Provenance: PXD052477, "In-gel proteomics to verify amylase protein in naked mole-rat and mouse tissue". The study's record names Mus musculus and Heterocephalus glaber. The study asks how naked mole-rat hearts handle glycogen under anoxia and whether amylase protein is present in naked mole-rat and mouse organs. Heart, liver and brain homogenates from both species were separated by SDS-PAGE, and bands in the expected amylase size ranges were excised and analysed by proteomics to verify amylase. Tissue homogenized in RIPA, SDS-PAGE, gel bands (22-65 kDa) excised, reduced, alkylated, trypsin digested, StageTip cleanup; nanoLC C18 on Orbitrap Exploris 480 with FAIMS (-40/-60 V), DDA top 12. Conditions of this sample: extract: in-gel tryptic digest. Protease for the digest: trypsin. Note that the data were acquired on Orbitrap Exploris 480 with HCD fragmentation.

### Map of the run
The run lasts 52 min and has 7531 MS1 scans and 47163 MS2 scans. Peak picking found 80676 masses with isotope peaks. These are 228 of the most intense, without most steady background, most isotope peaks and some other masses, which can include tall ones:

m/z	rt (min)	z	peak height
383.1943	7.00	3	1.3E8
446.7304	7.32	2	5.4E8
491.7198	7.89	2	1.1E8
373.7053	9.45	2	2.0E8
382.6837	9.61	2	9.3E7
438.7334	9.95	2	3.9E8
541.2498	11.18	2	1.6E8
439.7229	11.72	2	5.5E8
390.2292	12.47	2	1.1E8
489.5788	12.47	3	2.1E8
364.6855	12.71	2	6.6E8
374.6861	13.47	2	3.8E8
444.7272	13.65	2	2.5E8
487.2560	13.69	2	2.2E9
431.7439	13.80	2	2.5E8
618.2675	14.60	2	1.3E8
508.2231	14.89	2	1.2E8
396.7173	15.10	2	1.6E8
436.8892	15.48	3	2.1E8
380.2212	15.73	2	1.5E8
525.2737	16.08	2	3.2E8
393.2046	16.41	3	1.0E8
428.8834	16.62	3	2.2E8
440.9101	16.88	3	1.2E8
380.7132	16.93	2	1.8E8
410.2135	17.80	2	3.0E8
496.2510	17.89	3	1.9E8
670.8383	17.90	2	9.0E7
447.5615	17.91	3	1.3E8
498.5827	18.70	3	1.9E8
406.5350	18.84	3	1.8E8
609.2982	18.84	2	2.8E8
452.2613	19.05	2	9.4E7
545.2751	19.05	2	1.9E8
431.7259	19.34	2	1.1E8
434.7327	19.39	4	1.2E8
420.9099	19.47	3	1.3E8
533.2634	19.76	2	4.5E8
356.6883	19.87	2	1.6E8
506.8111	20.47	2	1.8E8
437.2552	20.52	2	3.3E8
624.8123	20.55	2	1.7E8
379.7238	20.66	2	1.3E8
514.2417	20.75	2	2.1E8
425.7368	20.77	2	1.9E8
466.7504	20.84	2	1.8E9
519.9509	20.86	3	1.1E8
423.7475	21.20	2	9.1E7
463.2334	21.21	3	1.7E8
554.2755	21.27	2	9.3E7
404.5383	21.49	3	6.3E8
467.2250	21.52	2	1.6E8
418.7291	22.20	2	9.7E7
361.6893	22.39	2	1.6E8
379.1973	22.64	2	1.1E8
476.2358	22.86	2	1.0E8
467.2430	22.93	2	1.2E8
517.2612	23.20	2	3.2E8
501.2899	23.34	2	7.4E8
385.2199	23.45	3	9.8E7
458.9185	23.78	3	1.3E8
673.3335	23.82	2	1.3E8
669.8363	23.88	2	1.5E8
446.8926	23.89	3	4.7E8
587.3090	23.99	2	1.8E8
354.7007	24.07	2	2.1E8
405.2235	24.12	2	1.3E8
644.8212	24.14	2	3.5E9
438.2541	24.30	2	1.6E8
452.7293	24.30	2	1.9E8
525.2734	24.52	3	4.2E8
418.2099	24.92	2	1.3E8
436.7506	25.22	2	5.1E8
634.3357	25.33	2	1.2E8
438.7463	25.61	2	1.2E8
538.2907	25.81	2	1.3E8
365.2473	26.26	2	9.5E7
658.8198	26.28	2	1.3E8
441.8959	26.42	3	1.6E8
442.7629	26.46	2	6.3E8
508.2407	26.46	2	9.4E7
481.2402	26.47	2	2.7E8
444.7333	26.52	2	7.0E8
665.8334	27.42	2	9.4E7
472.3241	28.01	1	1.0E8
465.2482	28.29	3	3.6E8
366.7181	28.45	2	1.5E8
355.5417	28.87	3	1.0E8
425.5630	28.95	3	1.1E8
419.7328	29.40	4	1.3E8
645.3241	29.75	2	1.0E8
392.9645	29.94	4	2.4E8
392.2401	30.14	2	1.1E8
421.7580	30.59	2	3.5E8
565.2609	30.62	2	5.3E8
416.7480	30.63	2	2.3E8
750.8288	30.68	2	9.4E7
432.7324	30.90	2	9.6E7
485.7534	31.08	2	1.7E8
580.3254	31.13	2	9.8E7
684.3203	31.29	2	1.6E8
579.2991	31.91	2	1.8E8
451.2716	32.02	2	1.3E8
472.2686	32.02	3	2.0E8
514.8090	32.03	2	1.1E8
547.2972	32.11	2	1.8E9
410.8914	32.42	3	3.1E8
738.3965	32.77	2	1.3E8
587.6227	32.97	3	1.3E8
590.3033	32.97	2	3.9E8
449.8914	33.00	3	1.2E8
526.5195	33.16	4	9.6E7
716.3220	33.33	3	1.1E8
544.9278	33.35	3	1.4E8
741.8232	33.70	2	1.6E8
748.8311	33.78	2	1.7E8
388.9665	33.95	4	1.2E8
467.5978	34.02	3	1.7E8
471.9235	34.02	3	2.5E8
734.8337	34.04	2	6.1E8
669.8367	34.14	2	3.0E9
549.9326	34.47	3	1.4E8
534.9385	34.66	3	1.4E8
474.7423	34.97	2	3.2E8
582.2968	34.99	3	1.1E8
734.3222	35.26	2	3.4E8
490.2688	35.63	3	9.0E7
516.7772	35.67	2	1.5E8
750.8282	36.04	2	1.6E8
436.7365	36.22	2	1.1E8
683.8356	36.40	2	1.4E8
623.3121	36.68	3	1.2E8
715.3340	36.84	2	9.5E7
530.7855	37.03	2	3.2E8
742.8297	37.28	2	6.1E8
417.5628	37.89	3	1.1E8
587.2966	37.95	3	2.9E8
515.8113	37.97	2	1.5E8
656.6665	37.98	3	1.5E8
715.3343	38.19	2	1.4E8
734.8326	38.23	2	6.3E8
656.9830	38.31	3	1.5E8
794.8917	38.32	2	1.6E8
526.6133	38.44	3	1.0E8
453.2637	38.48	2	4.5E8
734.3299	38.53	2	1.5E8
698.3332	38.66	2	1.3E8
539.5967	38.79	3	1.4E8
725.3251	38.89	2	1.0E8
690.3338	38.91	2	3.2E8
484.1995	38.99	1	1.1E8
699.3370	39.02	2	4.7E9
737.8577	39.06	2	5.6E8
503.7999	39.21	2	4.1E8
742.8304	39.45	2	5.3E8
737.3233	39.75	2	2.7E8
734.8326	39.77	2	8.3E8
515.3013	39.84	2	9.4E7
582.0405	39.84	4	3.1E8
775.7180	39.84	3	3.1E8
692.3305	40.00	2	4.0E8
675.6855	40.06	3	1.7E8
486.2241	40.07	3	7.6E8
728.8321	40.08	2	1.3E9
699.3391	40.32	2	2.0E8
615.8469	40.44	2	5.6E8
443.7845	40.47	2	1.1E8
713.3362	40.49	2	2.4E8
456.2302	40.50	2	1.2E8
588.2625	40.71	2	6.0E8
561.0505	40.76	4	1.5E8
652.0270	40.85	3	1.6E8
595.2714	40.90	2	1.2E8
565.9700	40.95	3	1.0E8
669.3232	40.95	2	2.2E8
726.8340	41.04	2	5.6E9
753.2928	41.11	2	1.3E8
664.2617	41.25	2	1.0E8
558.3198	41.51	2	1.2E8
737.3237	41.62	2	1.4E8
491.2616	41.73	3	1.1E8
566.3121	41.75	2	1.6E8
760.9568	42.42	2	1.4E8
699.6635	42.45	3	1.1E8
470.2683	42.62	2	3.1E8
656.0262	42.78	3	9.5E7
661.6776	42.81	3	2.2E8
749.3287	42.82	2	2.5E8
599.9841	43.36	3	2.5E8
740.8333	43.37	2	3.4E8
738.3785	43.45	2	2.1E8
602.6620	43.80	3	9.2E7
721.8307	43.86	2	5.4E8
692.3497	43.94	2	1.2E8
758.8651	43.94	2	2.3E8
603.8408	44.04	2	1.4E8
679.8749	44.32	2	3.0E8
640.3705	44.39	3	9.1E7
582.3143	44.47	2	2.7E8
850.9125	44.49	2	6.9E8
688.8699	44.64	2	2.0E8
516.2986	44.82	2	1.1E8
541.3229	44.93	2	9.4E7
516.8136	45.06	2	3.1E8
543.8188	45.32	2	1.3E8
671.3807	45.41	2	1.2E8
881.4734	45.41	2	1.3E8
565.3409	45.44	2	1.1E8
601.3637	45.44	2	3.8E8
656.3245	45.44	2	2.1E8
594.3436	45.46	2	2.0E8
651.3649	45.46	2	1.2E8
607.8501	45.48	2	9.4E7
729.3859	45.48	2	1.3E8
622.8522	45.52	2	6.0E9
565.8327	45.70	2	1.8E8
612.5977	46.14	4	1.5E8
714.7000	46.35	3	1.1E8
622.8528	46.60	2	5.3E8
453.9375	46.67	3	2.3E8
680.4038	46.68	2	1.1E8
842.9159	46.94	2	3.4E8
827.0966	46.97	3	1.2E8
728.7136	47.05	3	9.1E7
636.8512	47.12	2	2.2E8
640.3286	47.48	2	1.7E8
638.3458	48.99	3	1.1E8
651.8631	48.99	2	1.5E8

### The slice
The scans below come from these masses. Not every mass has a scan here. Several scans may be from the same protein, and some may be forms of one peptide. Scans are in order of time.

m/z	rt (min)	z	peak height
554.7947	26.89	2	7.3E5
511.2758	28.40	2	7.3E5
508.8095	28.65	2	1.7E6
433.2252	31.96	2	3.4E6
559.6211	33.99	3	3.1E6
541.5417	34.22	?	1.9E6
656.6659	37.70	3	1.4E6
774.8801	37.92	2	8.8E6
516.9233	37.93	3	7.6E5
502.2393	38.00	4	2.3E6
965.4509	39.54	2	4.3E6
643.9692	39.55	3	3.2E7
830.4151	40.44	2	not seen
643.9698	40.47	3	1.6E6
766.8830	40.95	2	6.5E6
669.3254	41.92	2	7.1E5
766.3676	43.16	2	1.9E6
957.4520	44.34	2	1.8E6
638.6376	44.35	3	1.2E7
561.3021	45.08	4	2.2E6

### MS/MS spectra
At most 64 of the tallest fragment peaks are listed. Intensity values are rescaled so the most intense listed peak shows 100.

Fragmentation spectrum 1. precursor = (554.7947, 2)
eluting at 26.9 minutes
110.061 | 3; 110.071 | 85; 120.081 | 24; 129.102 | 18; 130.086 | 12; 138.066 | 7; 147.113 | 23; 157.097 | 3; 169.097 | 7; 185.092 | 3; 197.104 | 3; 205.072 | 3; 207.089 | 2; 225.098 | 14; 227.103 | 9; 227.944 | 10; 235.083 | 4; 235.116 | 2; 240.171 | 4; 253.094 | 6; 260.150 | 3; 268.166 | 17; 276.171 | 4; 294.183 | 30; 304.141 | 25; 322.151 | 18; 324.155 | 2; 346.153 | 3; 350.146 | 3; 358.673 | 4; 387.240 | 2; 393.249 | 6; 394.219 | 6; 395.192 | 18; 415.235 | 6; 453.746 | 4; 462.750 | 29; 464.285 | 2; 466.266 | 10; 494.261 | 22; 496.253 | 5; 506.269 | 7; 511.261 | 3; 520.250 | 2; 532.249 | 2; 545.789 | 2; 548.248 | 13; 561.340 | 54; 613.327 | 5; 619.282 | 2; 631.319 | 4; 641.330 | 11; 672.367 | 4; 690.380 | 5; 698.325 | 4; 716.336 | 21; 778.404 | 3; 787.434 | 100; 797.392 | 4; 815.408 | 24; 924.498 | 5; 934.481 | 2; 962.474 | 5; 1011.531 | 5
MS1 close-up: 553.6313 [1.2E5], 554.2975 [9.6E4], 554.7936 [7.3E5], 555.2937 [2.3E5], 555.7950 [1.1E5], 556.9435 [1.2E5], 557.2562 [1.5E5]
Ions assigned: 110.071 = H immonium | 120.081 = F immonium | 129.102 = y1-H2O | 130.086 = y1-NH3 | 147.113 = y1 | 157.097 = a2 | 169.097 = int PA | 185.092 = b2 | 197.104 = int SH-CO | 207.089 = int SH-H2O | 225.098 = int SH | 227.103 = int PE | 268.166 = int PAV | 276.171 = y2-H2O | 294.183 = y2 | 304.141 = b3-H2O | 322.151 = b3 | 324.155 = int PEP | 358.673 = b7++ | 393.249 = y3 | 394.219 = y7++ | 395.192 = int PEPA | 415.235 = int PAVF | 453.746 = y8-H2O++ | 462.750 = y8++ | 464.285 = y4 | 494.261 = int PEPAV | 506.269 = y9++ | 520.250 = a5 | 545.789 = prec-H2O++ | 548.248 = b5 | 561.340 = y5 | 641.330 = int PEPAVF | 672.367 = y6-H2O | 690.380 = y6 | 698.325 = b7-H2O | 716.336 = b7 | 787.434 = y7 | 797.392 = b8-H2O | 815.408 = b8 | 924.498 = y8 | 934.481 = a9 | 962.474 = b9 | 1011.531 = y9
Match: PSHPEPAVFK (99%)
From: Sulfurtransferase (Tst, A0AAX6P8G5, Heterocephalus glaber)

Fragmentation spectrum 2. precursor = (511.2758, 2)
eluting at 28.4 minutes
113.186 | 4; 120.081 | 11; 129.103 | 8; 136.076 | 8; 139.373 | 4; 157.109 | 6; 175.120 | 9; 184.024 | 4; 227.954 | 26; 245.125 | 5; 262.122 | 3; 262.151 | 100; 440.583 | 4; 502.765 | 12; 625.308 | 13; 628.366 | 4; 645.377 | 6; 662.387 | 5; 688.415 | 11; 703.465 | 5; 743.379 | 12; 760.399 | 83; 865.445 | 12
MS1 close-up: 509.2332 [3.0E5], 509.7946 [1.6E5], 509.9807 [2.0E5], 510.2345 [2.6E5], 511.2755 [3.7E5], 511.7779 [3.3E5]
Ions assigned: 120.081 = F immonium | 157.109 = y1-H2O | 175.120 = y1 | 245.125 = y2-NH3 | 262.151 = y2 | 502.765 = prec-NH3++ | 645.377 = b5 | 743.379 = b6-NH3 | 760.399 = b6 | 865.445 = y7
Match: RFQ[Deamidated]LVDSR (90%)
From: Sulfurtransferase (Tst, A0AAX6P8G5, Heterocephalus glaber)

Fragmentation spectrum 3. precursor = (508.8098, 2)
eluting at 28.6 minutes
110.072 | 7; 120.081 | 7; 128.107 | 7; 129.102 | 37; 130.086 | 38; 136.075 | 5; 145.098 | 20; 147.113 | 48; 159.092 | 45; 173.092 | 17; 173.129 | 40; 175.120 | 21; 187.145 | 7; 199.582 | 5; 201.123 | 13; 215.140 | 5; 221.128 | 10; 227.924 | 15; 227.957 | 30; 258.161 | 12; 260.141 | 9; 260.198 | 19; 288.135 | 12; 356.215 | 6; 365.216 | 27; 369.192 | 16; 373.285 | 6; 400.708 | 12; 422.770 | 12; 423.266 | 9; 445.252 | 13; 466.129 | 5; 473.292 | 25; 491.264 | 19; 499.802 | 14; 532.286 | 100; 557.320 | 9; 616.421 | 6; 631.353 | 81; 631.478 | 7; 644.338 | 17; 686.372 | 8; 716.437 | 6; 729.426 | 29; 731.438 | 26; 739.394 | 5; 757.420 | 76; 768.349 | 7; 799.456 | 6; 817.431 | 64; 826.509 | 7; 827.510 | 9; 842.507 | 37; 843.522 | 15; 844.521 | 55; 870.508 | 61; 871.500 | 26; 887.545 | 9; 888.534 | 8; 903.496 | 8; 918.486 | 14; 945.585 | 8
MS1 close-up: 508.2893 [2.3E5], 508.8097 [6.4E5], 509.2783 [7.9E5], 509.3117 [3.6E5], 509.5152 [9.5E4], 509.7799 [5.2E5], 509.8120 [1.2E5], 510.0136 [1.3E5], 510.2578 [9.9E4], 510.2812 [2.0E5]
Ions assigned: 129.102 = y1-H2O | 130.086 = y1-NH3 | 145.098 = a2 | 147.113 = y1 | 173.092 = b2 | 260.198 = y2 | 373.285 = y3 | 422.770 = y7++ | 473.292 = y8++ | 499.802 = prec-H2O++ | 616.421 = y5 | 644.338 = b6 | 729.426 = a7 | 731.438 = y6 | 757.420 = b7 | 826.509 = y7-H2O | 827.510 = y7-NH3 | 842.507 = a8 | 844.521 = y7 | 870.508 = b8 | 945.585 = y8
Match: ATLDRSLLK (99%)
From: Sulfurtransferase (Tst, A0AAX6P8G5, Heterocephalus glaber)
Probably mixed in: VTWVSAQAR/2 at m/z 509.28, with 175.120 = y1 | 201.123 = b2 | 445.252 = y4 | 532.286 = y5 | 631.353 = y6 | 817.431 = y7 | 918.486 = y8

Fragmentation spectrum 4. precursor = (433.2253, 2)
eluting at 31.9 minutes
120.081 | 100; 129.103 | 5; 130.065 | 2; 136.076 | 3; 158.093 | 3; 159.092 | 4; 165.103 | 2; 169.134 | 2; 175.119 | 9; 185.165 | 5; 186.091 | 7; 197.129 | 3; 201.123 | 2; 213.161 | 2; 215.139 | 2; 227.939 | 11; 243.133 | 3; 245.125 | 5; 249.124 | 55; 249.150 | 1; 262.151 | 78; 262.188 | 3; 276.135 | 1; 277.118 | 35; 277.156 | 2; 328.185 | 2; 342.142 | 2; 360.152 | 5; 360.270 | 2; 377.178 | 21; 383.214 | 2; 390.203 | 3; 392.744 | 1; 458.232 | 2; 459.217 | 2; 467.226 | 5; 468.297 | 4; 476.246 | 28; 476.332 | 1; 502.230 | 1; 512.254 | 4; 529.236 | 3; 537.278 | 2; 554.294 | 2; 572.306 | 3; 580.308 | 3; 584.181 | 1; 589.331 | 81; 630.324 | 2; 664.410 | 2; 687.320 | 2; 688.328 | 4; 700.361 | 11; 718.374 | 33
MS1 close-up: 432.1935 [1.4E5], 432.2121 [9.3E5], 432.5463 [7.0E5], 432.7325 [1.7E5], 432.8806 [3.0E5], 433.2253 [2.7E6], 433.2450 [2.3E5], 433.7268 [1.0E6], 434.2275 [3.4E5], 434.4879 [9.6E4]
Ions assigned: 120.081 = F immonium | 158.093 = y1-NH3 | 175.119 = y1 | 185.165 = int LV-CO | 213.161 = int LV | 215.139 = int Q[Deamidated]L-CO | 243.133 = int Q[Deamidated]L | 245.125 = y2-NH3 | 249.124 = a2 | 262.151 = y2 | 277.118 = b2 | 328.185 = int LVD | 360.152 = y3-NH3 | 377.178 = y3 | 390.203 = b3 | 458.232 = y4-H2O | 459.217 = y4-NH3 | 476.246 = y4 | 572.306 = y5-NH3 | 589.331 = y5 | 700.361 = y6-H2O | 718.374 = y6
Match: FQ[Deamidated]LVDSR (99%)
From: Sulfurtransferase (Tst, A0AAX6P8G5, Heterocephalus glaber)

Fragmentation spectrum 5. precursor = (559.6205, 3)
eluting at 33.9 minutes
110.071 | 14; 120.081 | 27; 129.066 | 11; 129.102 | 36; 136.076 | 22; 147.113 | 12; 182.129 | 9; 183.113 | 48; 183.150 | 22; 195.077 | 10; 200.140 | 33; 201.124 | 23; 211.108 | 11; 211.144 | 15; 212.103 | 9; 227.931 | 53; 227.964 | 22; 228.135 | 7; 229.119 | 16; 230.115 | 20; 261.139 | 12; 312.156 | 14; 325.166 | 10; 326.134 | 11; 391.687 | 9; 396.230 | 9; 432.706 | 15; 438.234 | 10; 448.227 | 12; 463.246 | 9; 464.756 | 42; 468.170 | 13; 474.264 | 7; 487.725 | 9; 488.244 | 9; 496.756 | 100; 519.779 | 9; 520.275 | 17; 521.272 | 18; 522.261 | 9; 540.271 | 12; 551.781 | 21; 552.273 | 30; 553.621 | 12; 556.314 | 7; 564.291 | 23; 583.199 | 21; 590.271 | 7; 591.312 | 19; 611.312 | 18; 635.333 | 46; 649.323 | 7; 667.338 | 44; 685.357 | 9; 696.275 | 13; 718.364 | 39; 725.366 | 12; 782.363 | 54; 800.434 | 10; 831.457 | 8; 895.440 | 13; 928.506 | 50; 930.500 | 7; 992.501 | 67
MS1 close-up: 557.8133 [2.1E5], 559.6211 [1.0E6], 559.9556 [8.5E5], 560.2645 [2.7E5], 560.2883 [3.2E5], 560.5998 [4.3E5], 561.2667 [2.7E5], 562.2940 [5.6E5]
Ions assigned: 129.102 = y1-H2O | 147.113 = y1 | 183.150 = int PL-CO | 200.140 = a2 | 201.124 = int DL-CO | 211.108 = b2-NH3 | 211.144 = int PL | 212.103 = int TQ-H2O | 228.135 = b2 | 229.119 = int DL | 230.115 = int TQ | 326.134 = b3-NH3 | 391.687 = y6++ | 438.234 = b4-H2O | 448.227 = y7++ | 463.246 = y3 | 464.756 = y8-CH4SO++ | 488.244 = y8-NH3++ | 496.756 = y8++ | 540.271 = b5-NH3 | 551.781 = y9-H2O++ | 552.273 = y9-NH3++ | 553.621 = prec-H2O+++ | 564.291 = y4 | 611.312 = y10++ | 635.333 = y5 | 667.338 = b6-H2O | 685.357 = b6 | 718.364 = y6-CH4SO | 725.366 = y12++ | 782.363 = y6 | 831.457 = y7-CH4SO | 895.440 = y7 | 928.506 = y8-CH4SO | 992.501 = y8
Match: QVDLTQPLM[Oxidation]ATC[Carbamidomethyl]RK (99%)
From: Sulfurtransferase (Tst, A0AAX6P8G5, Heterocephalus glaber)

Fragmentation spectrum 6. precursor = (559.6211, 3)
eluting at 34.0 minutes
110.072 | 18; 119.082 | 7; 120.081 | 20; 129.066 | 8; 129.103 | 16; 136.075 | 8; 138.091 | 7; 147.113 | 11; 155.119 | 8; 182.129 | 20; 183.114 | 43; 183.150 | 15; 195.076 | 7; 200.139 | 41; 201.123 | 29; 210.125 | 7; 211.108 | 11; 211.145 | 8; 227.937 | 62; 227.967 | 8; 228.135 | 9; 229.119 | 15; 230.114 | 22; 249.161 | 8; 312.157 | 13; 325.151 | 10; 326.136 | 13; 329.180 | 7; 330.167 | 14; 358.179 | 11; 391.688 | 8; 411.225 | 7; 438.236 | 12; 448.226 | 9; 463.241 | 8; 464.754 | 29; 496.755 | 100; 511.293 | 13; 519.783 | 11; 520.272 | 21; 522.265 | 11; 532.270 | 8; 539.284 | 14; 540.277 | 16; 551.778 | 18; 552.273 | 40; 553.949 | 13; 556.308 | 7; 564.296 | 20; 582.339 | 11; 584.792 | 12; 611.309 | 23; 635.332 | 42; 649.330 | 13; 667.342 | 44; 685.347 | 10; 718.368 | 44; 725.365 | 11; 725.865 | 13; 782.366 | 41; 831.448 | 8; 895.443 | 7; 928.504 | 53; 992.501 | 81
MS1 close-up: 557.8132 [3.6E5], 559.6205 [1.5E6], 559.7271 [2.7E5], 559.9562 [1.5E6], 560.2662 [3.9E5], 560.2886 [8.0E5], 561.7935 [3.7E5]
Same precursor as scan 5 and at about the same time. Recurring here: that scan's y6, y6++, y7, y7++, y8, y8++, y10++ and y12++.
Ions assigned: 129.103 = y1-H2O | 147.113 = y1 | 183.150 = int PL-CO | 200.139 = a2 | 201.123 = int DL-CO | 210.125 = b2-H2O | 211.108 = b2-NH3 | 211.145 = int PL | 228.135 = b2 | 229.119 = int DL | 230.114 = int TQ | 312.157 = int DLT-H2O | 325.151 = b3-H2O | 326.136 = b3-NH3 | 330.167 = int DLT | 358.179 = int PLM[Oxidation] | 391.688 = y6++ | 438.236 = b4-H2O | 448.226 = y7++ | 463.241 = y3 | 464.754 = y8-CH4SO++ | 496.755 = y8++ | 539.284 = b5-H2O | 551.778 = y9-H2O++ | 552.273 = y9-NH3++ | 553.949 = prec-NH3+++ | 564.296 = y4 | 611.309 = y10++ | 635.332 = y5 | 667.342 = b6-H2O | 685.347 = b6 | 718.368 = y6-CH4SO | 725.365 = y12++ | 725.865 = y12++ isotope | 782.366 = y6 | 831.448 = y7-CH4SO | 895.443 = y7 | 928.504 = y8-CH4SO | 992.501 = y8
Match: QVDLTQPLM[Oxidation]ATC[Carbamidomethyl]RK (99%)
From: Sulfurtransferase (Tst, A0AAX6P8G5, Heterocephalus glaber)

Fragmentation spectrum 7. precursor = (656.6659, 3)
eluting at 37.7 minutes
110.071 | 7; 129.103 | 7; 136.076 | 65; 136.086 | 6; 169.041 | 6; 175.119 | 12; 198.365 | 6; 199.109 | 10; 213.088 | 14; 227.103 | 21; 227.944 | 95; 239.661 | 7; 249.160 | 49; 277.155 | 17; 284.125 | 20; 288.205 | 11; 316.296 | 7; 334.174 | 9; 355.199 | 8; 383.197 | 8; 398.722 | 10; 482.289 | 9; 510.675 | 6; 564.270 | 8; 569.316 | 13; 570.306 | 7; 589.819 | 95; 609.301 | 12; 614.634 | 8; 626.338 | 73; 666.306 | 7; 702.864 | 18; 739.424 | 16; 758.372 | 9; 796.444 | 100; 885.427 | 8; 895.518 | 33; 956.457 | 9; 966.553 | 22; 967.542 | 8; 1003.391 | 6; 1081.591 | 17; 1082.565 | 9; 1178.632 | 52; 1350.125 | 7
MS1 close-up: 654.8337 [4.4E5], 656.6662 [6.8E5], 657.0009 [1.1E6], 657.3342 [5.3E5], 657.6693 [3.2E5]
Ions assigned: 110.071 = H immonium | 136.076 = Y immonium | 175.119 = y1 | 199.109 = int EP-CO | 213.088 = int PD | 227.103 = int EP | 249.160 = a2 | 277.155 = b2 | 284.125 = int PDA | 288.205 = y2 | 334.174 = b3 | 398.722 = y8++ | 482.289 = y4 | 564.270 = b5 | 569.316 = y5 | 589.819 = y12++ | 609.301 = y6-NH3 | 626.338 = y6 | 702.864 = y14++ | 739.424 = y7 | 758.372 = y15-H2O++ | 796.444 = y8 | 895.518 = y9 | 966.553 = y10 | 1081.591 = y11 | 1178.632 = y12
Match: YLGTEPEPDAVGLGSGHIR (99%)
From: Sulfurtransferase (Tst, A0AAX6P8G5, Heterocephalus glaber)

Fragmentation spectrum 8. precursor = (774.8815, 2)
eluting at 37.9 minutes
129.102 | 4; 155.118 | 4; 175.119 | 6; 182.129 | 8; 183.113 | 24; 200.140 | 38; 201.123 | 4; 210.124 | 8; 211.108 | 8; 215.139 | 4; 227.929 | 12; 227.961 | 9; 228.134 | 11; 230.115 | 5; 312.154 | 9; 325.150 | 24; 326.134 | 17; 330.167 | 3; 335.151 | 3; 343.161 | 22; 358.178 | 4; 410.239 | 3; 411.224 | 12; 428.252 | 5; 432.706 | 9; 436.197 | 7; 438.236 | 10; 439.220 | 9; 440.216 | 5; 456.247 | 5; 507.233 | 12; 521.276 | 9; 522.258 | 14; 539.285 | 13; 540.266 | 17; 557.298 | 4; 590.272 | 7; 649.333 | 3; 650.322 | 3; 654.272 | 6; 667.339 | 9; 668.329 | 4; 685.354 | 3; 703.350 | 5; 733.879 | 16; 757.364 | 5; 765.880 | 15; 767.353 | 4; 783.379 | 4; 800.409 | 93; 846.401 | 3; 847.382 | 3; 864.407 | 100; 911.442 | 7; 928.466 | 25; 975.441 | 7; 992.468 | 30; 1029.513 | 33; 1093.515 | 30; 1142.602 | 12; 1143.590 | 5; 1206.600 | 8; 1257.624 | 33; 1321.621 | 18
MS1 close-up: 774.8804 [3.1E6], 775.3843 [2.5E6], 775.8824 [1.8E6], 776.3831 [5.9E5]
Compared with scan 5, this peptide measures about 128.09 Da lighter. The peaks in common include scan 5's b2 and b6. Moved by the same mass: scan 5's y3 to 335.151 (y2 here), y4 to 436.197 (y3 here), y5 to 507.233 (y4 here), y6 to 654.272 (y5 here), y7 to 767.353 (y6 here).
Ions assigned: 175.119 = y1 | 200.140 = a2 | 210.124 = b2-H2O | 211.108 = b2-NH3 | 215.139 = int LT | 228.134 = b2 | 230.115 = int TQ | 312.154 = int DLT-H2O | 325.150 = b3-H2O | 326.134 = b3-NH3 | 330.167 = int DLT | 335.151 = y2 | 343.161 = b3 | 358.178 = int PLM[Oxidation] | 428.252 = a4 | 432.706 = y7++ | 436.197 = y3 | 438.236 = b4-H2O | 439.220 = b4-NH3 | 456.247 = b4 | 507.233 = y4 | 539.285 = b5-H2O | 540.266 = b5-NH3 | 557.298 = b5 | 590.272 = y5-CH4SO | 654.272 = y5 | 667.339 = b6-H2O | 668.329 = b6-NH3 | 685.354 = b6 | 765.880 = prec-H2O++ | 767.353 = y6 | 800.409 = y7-CH4SO | 846.401 = y7-H2O | 847.382 = y7-NH3 | 864.407 = y7 | 928.466 = y8-CH4SO | 975.441 = y8-NH3 | 992.468 = y8 | 1029.513 = y9-CH4SO | 1093.515 = y9 | 1142.602 = y10-CH4SO | 1206.600 = y10 | 1257.624 = y11-CH4SO | 1321.621 = y11
Match: QVDLTQPLM[Oxidation]ATC[Carbamidomethyl]R (99%)
From: Sulfurtransferase (Tst, A0AAX6P8G5, Heterocephalus glaber)

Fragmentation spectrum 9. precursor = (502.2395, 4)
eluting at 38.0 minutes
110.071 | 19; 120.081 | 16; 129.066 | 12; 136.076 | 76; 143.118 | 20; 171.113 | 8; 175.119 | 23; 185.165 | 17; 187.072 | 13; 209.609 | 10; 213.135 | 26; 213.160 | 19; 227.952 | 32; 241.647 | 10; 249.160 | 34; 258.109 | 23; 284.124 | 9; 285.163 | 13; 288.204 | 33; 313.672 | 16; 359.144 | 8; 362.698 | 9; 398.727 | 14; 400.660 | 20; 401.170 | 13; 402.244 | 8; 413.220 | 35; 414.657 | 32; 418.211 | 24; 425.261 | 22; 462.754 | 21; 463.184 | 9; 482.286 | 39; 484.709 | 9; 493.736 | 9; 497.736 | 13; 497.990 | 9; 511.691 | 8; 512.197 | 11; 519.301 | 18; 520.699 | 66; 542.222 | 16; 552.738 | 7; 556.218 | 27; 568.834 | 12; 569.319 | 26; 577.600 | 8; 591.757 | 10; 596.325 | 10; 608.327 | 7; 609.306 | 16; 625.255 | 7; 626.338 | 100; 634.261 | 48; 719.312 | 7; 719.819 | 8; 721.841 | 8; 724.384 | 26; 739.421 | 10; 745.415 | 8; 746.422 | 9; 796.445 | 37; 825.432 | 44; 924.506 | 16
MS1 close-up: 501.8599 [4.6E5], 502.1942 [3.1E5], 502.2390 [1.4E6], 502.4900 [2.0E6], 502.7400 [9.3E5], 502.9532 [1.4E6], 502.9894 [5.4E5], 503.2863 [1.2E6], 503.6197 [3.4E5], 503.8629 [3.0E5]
Compared with scan 7, the neutral mass is about 37.95 Da heavier. Shared peaks include scan 7's y1, y2, y4, y5, y6, y7, y8 and y8++. Shifted by that mass, divided by the ion's charge: that scan's y14++ to 721.841.
Ions assigned: 110.071 = H immonium | 136.076 = Y immonium | 143.118 = int LG-CO | 171.113 = int LG | 175.119 = y1 | 187.072 = int DA | 213.135 = y3++ | 241.647 = y4++ | 249.160 = a2 | 284.124 = int PDA | 285.163 = y5++ | 288.204 = y2 | 313.672 = y6++ | 398.727 = y8++ | 425.261 = y3 | 482.286 = y4 | 497.736 = prec-H2O++++ | 497.990 = prec-NH3++++ | 569.319 = y5 | 608.327 = y6-H2O | 609.306 = y6-NH3 | 626.338 = y6 | 721.841 = y14++ | 739.421 = y7 | 796.445 = y8
Match: YLGTEPEPDAVGLGSGHIR and a calcium ion in place of two protons (+37.947 Da), position not fixed by the fragments (90%)
From: Sulfurtransferase (Tst, A0AAX6P8G5, Heterocephalus glaber)

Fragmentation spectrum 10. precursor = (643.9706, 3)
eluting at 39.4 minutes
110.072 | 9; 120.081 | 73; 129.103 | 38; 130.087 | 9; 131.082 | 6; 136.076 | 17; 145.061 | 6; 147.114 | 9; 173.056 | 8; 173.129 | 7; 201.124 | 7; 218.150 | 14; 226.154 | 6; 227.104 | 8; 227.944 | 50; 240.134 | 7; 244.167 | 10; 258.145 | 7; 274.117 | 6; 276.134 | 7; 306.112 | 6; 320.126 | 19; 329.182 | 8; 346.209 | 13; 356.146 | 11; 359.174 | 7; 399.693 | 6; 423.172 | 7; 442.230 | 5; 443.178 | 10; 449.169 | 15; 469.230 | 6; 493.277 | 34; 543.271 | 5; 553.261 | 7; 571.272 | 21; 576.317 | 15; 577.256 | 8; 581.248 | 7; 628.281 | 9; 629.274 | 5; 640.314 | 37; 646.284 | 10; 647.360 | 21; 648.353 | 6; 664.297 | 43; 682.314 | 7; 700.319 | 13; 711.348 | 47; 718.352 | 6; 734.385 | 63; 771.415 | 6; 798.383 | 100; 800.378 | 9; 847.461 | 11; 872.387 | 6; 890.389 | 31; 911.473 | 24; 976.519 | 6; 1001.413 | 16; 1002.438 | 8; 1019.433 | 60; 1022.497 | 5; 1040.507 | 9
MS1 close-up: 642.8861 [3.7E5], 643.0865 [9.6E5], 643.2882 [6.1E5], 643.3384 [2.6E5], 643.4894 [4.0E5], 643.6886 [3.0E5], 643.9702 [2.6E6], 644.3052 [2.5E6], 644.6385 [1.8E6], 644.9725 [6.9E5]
Ions assigned: 120.081 = F immonium | 129.103 = y1-H2O | 130.087 = y1-NH3 | 145.061 = a2 | 147.114 = y1 | 173.056 = b2 | 201.124 = y2-NH3 | 218.150 = y2 | 227.104 = int PE | 240.134 = int EK-H2O | 258.145 = int EK | 276.134 = int FQ | 306.112 = int SAM[Oxidation] | 320.126 = b3 | 329.182 = y3-NH3 | 346.209 = y3 | 356.146 = int PEE | 399.693 = y7++ | 423.172 = int M[Oxidation]FQ | 442.230 = int EKSP | 443.178 = int SPEE | 449.169 = b4 | 469.230 = int PEEL | 493.277 = y4 | 576.317 = y5-CH4SO | 577.256 = b5 | 640.314 = y5 | 646.284 = b6-H2O | 664.297 = b6 | 711.348 = y6 | 734.385 = y7-CH4SO | 798.383 = y7 | 872.387 = b8-H2O | 890.389 = b8 | 911.473 = y8 | 1001.413 = b9-H2O | 1019.433 = b9 | 1022.497 = y9-H2O | 1040.507 = y9
Match: DGFEKSPEELSAM[Oxidation]FQAK (99%)
From: Sulfurtransferase (Tst, A0AAX6P8G5, Heterocephalus glaber)

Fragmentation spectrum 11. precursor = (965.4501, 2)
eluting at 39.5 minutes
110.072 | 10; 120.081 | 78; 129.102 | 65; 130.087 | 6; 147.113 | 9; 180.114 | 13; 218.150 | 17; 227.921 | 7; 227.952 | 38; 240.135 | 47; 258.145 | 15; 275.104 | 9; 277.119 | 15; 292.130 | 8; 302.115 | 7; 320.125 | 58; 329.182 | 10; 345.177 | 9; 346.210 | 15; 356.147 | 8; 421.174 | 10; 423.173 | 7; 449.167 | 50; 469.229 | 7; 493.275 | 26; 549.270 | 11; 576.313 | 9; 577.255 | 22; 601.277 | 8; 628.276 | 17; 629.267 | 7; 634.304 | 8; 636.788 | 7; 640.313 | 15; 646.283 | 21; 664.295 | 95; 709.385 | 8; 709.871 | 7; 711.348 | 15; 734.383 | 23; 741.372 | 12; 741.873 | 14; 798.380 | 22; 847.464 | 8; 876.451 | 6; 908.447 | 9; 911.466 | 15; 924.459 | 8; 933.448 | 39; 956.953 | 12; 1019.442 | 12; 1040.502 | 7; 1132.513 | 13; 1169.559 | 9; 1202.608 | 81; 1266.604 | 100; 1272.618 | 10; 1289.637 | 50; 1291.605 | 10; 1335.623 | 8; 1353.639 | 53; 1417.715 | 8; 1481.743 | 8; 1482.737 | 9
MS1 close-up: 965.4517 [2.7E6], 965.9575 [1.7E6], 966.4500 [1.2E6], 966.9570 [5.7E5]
The same neutral mass as scan 10, in a different charge state and at about the same time. The peaks in common include that scan's y2, y3, y4, y5, y6, y7, y8 and y9.
Ions assigned: 120.081 = F immonium | 129.102 = y1-H2O | 130.087 = y1-NH3 | 147.113 = y1 | 218.150 = y2 | 240.135 = int EK-H2O | 258.145 = int EK | 277.119 = int FE | 292.130 = a3 | 302.115 = b3-H2O | 320.125 = b3 | 329.182 = y3-NH3 | 345.177 = int EKS | 346.210 = y3 | 356.147 = int PEE | 421.174 = a4 | 423.173 = int M[Oxidation]FQ | 449.167 = b4 | 469.229 = int PEEL | 493.275 = y4 | 549.270 = a5 | 576.313 = y5-CH4SO | 577.255 = b5 | 601.277 = b11-H2O++ | 636.788 = b12-H2O++ | 640.313 = y5 | 646.283 = b6-H2O | 664.295 = b6 | 711.348 = y6 | 734.383 = y7-CH4SO | 741.372 = y13++ | 741.873 = y13++ isotope | 798.380 = y7 | 847.464 = y8-CH4SO | 911.466 = y8 | 933.448 = prec-CH4SO++ | 956.953 = prec-NH3++ | 1019.442 = b9 | 1040.502 = y9 | 1132.513 = b10 | 1169.559 = y10 | 1202.608 = y11-CH4SO | 1266.604 = y11 | 1289.637 = y12-CH4SO | 1335.623 = y12-H2O | 1353.639 = y12 | 1481.743 = y13 | 1482.737 = y13 isotope
Match: DGFEKSPEELSAM[Oxidation]FQAK (99%)
From: Sulfurtransferase (Tst, A0AAX6P8G5, Heterocephalus glaber)

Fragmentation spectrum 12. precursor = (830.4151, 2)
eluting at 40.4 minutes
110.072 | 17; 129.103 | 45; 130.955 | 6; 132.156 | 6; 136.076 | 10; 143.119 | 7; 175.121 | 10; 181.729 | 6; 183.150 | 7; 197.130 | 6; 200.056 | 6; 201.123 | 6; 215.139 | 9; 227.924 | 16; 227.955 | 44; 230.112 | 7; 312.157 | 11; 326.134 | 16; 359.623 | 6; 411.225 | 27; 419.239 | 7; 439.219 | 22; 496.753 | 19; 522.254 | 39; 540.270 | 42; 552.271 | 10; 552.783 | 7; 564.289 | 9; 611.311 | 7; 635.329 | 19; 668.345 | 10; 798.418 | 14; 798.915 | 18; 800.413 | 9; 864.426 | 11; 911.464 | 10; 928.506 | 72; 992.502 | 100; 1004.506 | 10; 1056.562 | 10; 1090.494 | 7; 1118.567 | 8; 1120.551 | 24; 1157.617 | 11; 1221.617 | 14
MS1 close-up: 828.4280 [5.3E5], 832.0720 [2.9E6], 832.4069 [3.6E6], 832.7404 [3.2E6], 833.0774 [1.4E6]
Relative to scan 5, this peptide measures about 17.02 Da lighter. Shared peaks include that scan's y4, y5, y8, y8++ and y10++.
Ions assigned: 129.103 = y1-H2O | 197.130 = int LT-H2O | 215.139 = int LT | 230.112 = int TQ | 326.134 = b3 | 411.225 = a4 | 439.219 = b4 | 496.753 = y8++ | 522.254 = b5-H2O | 540.270 = b5 | 552.271 = y9-NH3++ | 564.289 = y4 | 611.311 = y10++ | 635.329 = y5 | 798.418 = prec-CH4SO++ | 798.915 = prec-CH4SO++ isotope | 928.506 = y8-CH4SO | 992.502 = y8 | 1056.562 = y9-CH4SO | 1120.551 = y9 | 1157.617 = y10-CH4SO | 1221.617 = y10
Match: [Gln->pyro-Glu]-QVDLTQPLM[Oxidation]ATC[Carbamidomethyl]RK (90%)
From: Sulfurtransferase (Tst, A0AAX6P8G5, Heterocephalus glaber)

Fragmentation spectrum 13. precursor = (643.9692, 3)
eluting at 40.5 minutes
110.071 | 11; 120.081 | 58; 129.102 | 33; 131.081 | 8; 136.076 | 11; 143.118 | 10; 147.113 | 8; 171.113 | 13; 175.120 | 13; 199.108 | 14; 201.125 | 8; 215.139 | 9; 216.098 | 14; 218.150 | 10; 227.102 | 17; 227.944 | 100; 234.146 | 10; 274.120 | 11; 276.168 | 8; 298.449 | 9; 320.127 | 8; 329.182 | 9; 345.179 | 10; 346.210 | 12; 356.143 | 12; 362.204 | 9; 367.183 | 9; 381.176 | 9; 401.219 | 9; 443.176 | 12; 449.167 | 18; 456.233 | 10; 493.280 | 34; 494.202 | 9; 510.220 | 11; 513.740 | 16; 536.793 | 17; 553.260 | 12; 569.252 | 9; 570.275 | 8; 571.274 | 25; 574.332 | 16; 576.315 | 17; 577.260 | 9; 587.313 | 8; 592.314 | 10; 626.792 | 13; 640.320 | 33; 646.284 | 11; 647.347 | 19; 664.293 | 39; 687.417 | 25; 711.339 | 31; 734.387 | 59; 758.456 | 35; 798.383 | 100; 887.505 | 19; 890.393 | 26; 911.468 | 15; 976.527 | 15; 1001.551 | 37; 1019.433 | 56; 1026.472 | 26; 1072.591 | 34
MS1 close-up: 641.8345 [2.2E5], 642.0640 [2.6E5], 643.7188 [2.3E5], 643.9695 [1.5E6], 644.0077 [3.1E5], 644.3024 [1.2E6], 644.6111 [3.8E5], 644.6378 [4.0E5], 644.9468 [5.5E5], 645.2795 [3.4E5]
The same neutral mass as scan 11, at another charge. Shared peaks include scan 11's y1, y2, y3, y4, y5, y6, y7 and y8.
Ions assigned: 120.081 = F immonium | 129.102 = y1-H2O | 147.113 = y1 | 201.125 = y2-NH3 | 218.150 = y2 | 320.127 = b3 | 329.182 = y3-NH3 | 345.179 = int EKS | 346.210 = y3 | 356.143 = int PEE | 381.176 = b7++ | 443.176 = int SPEE | 449.167 = b4 | 456.233 = y8++ | 493.280 = y4 | 510.220 = b9++ | 576.315 = y5-CH4SO | 577.260 = b5 | 640.320 = y5 | 646.284 = b6-H2O | 647.347 = y6-CH4SO | 664.293 = b6 | 711.339 = y6 | 734.387 = y7-CH4SO | 798.383 = y7 | 890.393 = b8 | 911.468 = y8 | 1019.433 = b9
Match: DGFEKSPEELSAM[Oxidation]FQAK (99%)
From: Sulfurtransferase (Tst, A0AAX6P8G5, Heterocephalus glaber)

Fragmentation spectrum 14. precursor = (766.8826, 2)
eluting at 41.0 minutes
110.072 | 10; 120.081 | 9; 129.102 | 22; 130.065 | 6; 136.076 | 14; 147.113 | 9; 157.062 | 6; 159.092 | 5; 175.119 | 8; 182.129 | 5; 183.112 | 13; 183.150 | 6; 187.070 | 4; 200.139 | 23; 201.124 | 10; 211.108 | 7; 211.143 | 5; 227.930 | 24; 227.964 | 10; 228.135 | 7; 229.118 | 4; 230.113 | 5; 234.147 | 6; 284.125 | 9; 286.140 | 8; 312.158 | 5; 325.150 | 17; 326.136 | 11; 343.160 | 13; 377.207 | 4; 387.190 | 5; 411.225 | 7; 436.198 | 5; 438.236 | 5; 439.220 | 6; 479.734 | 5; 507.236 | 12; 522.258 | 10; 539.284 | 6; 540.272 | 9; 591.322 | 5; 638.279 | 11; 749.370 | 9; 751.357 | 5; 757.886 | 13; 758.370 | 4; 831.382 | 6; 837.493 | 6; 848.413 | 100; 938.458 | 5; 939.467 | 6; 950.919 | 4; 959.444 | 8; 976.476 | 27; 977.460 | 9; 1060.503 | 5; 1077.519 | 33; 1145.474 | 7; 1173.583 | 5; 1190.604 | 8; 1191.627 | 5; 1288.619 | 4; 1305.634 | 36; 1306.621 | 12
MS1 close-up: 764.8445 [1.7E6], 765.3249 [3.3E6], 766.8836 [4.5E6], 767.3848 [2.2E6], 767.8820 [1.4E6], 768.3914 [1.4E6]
Against scan 8, the neutral mass is about 16.00 Da lighter. Recurring here: that scan's b2, b3, y1, y3 and y4. Moved by the same mass: scan 8's y5 to 638.279, y6 to 751.357, y7 to 848.413, y8 to 976.476, y9 to 1077.519.
Ions assigned: 175.119 = y1 | 183.150 = int PL-CO | 200.139 = a2 | 201.124 = int DL-CO | 211.108 = b2-NH3 | 211.143 = int PL | 228.135 = b2 | 229.118 = int DL | 230.113 = int TQ | 325.150 = b3-H2O | 326.136 = b3-NH3 | 343.160 = b3 | 436.198 = y3 | 438.236 = b4-H2O | 439.220 = b4-NH3 | 479.734 = y8-H2O++ | 507.236 = y4 | 539.284 = b5-H2O | 540.272 = b5-NH3 | 638.279 = y5 | 751.357 = y6 | 757.886 = prec-H2O++ | 758.370 = prec-NH3++ | 831.382 = y7-NH3 | 848.413 = y7 | 959.444 = y8-NH3 | 976.476 = y8 | 1060.503 = y9-NH3 | 1077.519 = y9 | 1173.583 = y10-NH3 | 1190.604 = y10 | 1305.634 = y11
Match: QVDLTQPLMATC[Carbamidomethyl]R (99%)
From: Sulfurtransferase (Tst, A0AAX6P8G5, Heterocephalus glaber)

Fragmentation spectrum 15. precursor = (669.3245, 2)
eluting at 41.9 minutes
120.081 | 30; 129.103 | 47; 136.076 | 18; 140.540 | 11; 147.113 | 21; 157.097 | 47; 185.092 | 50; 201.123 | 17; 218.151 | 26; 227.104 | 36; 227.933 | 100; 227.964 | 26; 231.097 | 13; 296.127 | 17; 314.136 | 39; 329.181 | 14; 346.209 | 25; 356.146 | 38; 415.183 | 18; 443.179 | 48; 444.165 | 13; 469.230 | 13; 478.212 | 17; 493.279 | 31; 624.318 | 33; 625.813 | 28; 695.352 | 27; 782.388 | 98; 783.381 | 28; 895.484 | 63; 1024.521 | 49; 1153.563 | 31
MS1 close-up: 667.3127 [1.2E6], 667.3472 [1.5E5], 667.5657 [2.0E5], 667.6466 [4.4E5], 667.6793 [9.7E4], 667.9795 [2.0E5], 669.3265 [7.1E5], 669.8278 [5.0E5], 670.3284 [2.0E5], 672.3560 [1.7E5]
Compared with scan 11, this peptide measures about 592.25 Da lighter. Recurring here: scan 11's y1, y2, y3 and y4.
Ions assigned: 120.081 = F immonium | 129.103 = y1-H2O | 147.113 = y1 | 157.097 = a2 | 185.092 = b2 | 201.123 = y2-NH3 | 218.151 = y2 | 227.104 = int PE | 296.127 = b3-H2O | 314.136 = b3 | 329.181 = y3-NH3 | 346.209 = y3 | 356.146 = int PEE | 415.183 = a4 | 443.179 = b4 | 469.230 = int PEEL | 478.212 = int AMFQ | 493.279 = y4 | 624.318 = y5 | 625.813 = y11++ | 695.352 = y6 | 782.388 = y7 | 895.484 = y8 | 1024.521 = y9 | 1153.563 = y10
Match: SPEELSAMFQAK (99%)
From: Sulfurtransferase (Tst, A0AAX6P8G5, Heterocephalus glaber)

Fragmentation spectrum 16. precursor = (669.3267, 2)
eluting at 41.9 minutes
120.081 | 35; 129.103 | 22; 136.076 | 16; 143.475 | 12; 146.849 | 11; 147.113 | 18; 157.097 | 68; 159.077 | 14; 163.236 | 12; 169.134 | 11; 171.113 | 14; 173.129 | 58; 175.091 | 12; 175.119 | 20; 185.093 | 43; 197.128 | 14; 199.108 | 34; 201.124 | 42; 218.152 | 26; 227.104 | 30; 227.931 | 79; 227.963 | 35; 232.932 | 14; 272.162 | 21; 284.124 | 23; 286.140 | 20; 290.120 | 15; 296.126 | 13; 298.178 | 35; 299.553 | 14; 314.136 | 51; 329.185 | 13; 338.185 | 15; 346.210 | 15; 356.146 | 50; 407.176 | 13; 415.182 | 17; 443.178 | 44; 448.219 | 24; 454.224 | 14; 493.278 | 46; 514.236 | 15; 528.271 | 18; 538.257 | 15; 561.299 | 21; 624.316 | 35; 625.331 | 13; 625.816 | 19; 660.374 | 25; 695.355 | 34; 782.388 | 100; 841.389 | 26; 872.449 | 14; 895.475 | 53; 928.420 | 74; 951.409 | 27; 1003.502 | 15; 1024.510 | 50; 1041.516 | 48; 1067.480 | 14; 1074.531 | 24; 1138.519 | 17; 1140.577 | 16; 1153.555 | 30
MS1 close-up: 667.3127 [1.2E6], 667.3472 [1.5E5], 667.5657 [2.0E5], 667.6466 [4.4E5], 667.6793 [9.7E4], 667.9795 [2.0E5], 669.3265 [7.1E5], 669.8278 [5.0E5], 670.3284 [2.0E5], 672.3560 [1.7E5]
The same precursor as scan 15 and at about the same time. Shared peaks include that scan's y4, y5, y6, y7, y8, y9, y10 and y11++.
Ions assigned: 120.081 = F immonium | 129.103 = y1-H2O | 147.113 = y1 | 157.097 = a2 | 159.077 = int SA | 185.093 = b2 | 199.108 = int PE-CO | 201.124 = y2-NH3 | 218.152 = y2 | 227.104 = int PE | 272.162 = int LSA | 286.140 = a3 | 290.120 = int SAM | 296.126 = b3-H2O | 314.136 = b3 | 329.185 = y3-NH3 | 346.210 = y3 | 356.146 = int PEE | 407.176 = int MFQ | 415.182 = a4 | 443.178 = b4 | 493.278 = y4 | 538.257 = b5-H2O | 624.316 = y5 | 625.816 = y11++ | 695.355 = y6 | 782.388 = y7 | 895.475 = y8 | 1024.510 = y9 | 1153.555 = y10
Match: SPEELSAMFQAK (99%)
From: Sulfurtransferase (Tst, A0AAX6P8G5, Heterocephalus glaber)

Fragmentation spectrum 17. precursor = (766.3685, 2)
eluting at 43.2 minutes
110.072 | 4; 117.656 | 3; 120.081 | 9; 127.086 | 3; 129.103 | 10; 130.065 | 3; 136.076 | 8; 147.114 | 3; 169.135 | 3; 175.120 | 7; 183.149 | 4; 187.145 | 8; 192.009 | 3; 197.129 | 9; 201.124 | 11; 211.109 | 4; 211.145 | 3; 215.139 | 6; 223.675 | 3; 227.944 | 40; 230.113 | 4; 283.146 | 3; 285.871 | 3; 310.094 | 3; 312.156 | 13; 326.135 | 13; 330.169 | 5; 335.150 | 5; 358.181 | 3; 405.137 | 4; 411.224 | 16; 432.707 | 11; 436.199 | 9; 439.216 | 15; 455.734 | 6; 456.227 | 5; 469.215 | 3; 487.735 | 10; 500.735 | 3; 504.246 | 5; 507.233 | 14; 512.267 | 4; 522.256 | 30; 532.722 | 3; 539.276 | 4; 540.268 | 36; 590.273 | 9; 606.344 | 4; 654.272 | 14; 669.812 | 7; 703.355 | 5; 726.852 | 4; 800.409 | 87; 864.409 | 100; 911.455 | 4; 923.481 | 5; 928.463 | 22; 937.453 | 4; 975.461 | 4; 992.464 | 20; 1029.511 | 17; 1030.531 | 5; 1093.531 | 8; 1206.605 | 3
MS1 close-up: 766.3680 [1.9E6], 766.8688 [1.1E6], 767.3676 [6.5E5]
Against scan 8, this peptide measures about 17.03 Da lighter. Shared peaks include that scan's y3, y4, y5, y7, y7++, y8, y9 and y10. Shifted by that mass: that scan's b2 to 211.109, b3 to 326.135, b4 to 439.216, b5 to 540.268.
Ions assigned: 175.120 = y1 | 183.149 = int PL-CO | 187.145 = int LT-CO | 197.129 = int LT-H2O | 211.109 = b2 | 211.145 = int PL | 215.139 = int LT | 230.113 = int TQ | 312.156 = int DLT-H2O | 326.135 = b3 | 330.169 = int DLT | 335.150 = y2 | 358.181 = int PLM[Oxidation] | 411.224 = a4 | 432.707 = y7++ | 436.199 = y3 | 439.216 = b4 | 487.735 = y8-H2O++ | 507.233 = y4 | 522.256 = b5-H2O | 540.268 = b5 | 590.273 = y5-CH4SO | 654.272 = y5 | 703.355 = y6-CH4SO | 800.409 = y7-CH4SO | 864.409 = y7 | 992.464 = y8 | 1029.511 = y9-CH4SO | 1093.531 = y9 | 1206.605 = y10
Match: [Gln->pyro-Glu]-QVDLTQPLM[Oxidation]ATC[Carbamidomethyl]R (99%)
From: Sulfurtransferase (Tst, A0AAX6P8G5, Heterocephalus glaber)

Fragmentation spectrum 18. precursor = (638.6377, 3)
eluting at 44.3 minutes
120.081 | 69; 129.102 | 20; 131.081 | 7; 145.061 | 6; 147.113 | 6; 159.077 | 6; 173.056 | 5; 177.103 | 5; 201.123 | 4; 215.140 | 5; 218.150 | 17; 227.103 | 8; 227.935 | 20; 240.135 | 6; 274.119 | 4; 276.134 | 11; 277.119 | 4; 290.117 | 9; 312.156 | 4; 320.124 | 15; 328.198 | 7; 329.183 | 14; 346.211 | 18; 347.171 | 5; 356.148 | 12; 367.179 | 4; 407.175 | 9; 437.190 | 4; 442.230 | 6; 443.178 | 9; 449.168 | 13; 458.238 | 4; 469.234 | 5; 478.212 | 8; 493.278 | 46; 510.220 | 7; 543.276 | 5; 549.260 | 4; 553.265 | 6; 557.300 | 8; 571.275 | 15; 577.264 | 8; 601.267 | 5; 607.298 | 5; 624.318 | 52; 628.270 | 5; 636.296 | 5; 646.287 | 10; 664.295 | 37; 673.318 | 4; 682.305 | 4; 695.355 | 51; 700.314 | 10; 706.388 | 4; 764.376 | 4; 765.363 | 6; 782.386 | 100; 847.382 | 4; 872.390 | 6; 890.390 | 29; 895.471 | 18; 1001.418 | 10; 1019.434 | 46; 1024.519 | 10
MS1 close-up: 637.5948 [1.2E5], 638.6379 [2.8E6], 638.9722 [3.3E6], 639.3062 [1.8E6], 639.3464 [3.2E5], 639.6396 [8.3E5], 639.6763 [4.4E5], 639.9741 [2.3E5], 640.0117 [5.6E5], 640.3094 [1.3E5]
Compared with scan 11, the neutral mass is about 15.99 Da lighter. The peaks in common include scan 11's b4, b5, b6, b9, y1, y2, y3 and y4. Moved by the same mass: scan 11's y5 to 624.318, y6 to 695.355, y7 to 782.386, y8 to 895.471, y9 to 1024.519.
Ions assigned: 120.081 = F immonium | 129.102 = y1-H2O | 131.081 = int SA-CO | 145.061 = a2 | 147.113 = y1 | 159.077 = int SA | 173.056 = b2 | 201.123 = y2-NH3 | 218.150 = y2 | 227.103 = int PE | 276.134 = int FQ | 277.119 = int FE | 290.117 = int SAM | 320.124 = b3 | 328.198 = y3-H2O | 329.183 = y3-NH3 | 346.211 = y3 | 347.171 = int FQA | 356.148 = int PEE | 407.175 = int MFQ | 437.190 = b8-NH3++ | 442.230 = int EKSP | 443.178 = int SPEE | 449.168 = b4 | 469.234 = int PEEL | 478.212 = int AMFQ | 493.278 = y4 | 510.220 = b9++ | 577.264 = b5 | 601.267 = b11-H2O++ | 624.318 = y5 | 636.296 = a6 | 646.287 = b6-H2O | 664.295 = b6 | 695.355 = y6 | 764.376 = y7-H2O | 765.363 = y7-NH3 | 782.386 = y7 | 890.390 = b8 | 895.471 = y8 | 1001.418 = b9-H2O | 1019.434 = b9 | 1024.519 = y9
Match: DGFEKSPEELSAMFQAK (99%)
From: Sulfurtransferase (Tst, A0AAX6P8G5, Heterocephalus glaber)

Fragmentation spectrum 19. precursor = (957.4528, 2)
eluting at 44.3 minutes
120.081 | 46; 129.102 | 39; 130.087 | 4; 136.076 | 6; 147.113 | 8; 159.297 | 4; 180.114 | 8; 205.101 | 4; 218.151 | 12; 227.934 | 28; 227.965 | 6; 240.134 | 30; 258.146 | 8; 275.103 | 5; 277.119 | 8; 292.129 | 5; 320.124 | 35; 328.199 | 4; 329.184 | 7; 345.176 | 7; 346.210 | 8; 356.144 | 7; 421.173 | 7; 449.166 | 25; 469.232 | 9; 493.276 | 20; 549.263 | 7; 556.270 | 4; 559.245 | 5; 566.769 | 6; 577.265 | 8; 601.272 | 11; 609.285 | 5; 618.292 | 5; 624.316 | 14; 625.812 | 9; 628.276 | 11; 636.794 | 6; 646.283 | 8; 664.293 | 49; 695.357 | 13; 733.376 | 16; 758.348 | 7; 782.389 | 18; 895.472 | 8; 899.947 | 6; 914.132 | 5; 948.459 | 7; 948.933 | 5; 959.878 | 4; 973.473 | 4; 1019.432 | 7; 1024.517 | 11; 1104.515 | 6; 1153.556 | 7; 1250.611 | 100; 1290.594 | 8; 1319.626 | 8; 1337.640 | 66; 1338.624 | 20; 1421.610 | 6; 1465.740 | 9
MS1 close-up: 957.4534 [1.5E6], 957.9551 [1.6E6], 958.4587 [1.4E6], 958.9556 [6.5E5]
The same neutral mass as scan 18, at another charge and at about the same time. Recurring here: scan 18's y2, y3, y4, y5, y6, y7, y8 and y9.
Ions assigned: 120.081 = F immonium | 129.102 = y1-H2O | 130.087 = y1-NH3 | 147.113 = y1 | 218.151 = y2 | 240.134 = int EK-H2O | 258.146 = int EK | 277.119 = int FE | 292.129 = a3 | 320.124 = b3 | 328.199 = y3-H2O | 329.184 = y3-NH3 | 345.176 = int EKS | 346.210 = y3 | 356.144 = int PEE | 421.173 = a4 | 449.166 = b4 | 469.232 = int PEEL | 493.276 = y4 | 559.245 = b5-H2O | 566.769 = b10++ | 577.265 = b5 | 601.272 = b11-H2O++ | 624.316 = y5 | 625.812 = y11++ | 636.794 = b12-H2O++ | 646.283 = b6-H2O | 664.293 = b6 | 695.357 = y6 | 733.376 = y13++ | 782.389 = y7 | 895.472 = y8 | 899.947 = y16++ | 948.459 = prec-H2O++ | 948.933 = prec-NH3++ | 1019.432 = b9 | 1024.517 = y9 | 1153.556 = y10 | 1250.611 = y11 | 1290.594 = b12 | 1319.626 = y12-H2O | 1337.640 = y12 | 1421.610 = b13 | 1465.740 = y13
Match: DGFEKSPEELSAMFQAK (99%)
From: Sulfurtransferase (Tst, A0AAX6P8G5, Heterocephalus glaber)

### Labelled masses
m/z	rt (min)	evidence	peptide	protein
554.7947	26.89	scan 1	PSHPEPAVFK	Tst
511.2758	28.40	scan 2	RFQ[Deamidated]LVDSR	Tst
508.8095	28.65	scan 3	ATLDRSLLK	Tst
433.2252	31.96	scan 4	FQ[Deamidated]LVDSR	Tst
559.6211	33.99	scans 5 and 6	QVDLTQPLM[Oxidation]ATC[Carbamidomethyl]RK	Tst
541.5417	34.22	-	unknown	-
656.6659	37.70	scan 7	YLGTEPEPDAVGLGSGHIR	Tst
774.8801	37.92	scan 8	QVDLTQPLM[Oxidation]ATC[Carbamidomethyl]R	Tst
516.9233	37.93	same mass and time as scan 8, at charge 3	QVDLTQPLM[Oxidation]ATC[Carbamidomethyl]R	Tst
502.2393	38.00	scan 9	YLGTEPEPDAVGLGSGHIR with a calcium ion in place of two protons (+37.947 Da); the site is not settled	Tst
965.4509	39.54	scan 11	DGFEKSPEELSAM[Oxidation]FQAK	Tst
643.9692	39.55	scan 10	DGFEKSPEELSAM[Oxidation]FQAK	Tst
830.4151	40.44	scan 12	[Gln->pyro-Glu]-QVDLTQPLM[Oxidation]ATC[Carbamidomethyl]RK	Tst
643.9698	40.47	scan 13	DGFEKSPEELSAM[Oxidation]FQAK	Tst
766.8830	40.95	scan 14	QVDLTQPLMATC[Carbamidomethyl]R	Tst
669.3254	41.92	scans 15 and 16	SPEELSAMFQAK	Tst
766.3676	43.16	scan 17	[Gln->pyro-Glu]-QVDLTQPLM[Oxidation]ATC[Carbamidomethyl]R	Tst
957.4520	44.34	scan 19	DGFEKSPEELSAMFQAK	Tst
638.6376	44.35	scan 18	DGFEKSPEELSAMFQAK	Tst
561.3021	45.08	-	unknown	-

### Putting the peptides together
- Scans 1, 2, 3, 4, 5, 6, 7, 8, 9, 10, 11, 12, 13, 14, 15, 16, 17, 18 and 19: 9 peptides of Sulfurtransferase (Tst, A0AAX6P8G5, Heterocephalus glaber). These scans cover residues 183-201, 214-221, 226-244 and 258-288 of its 335 residues.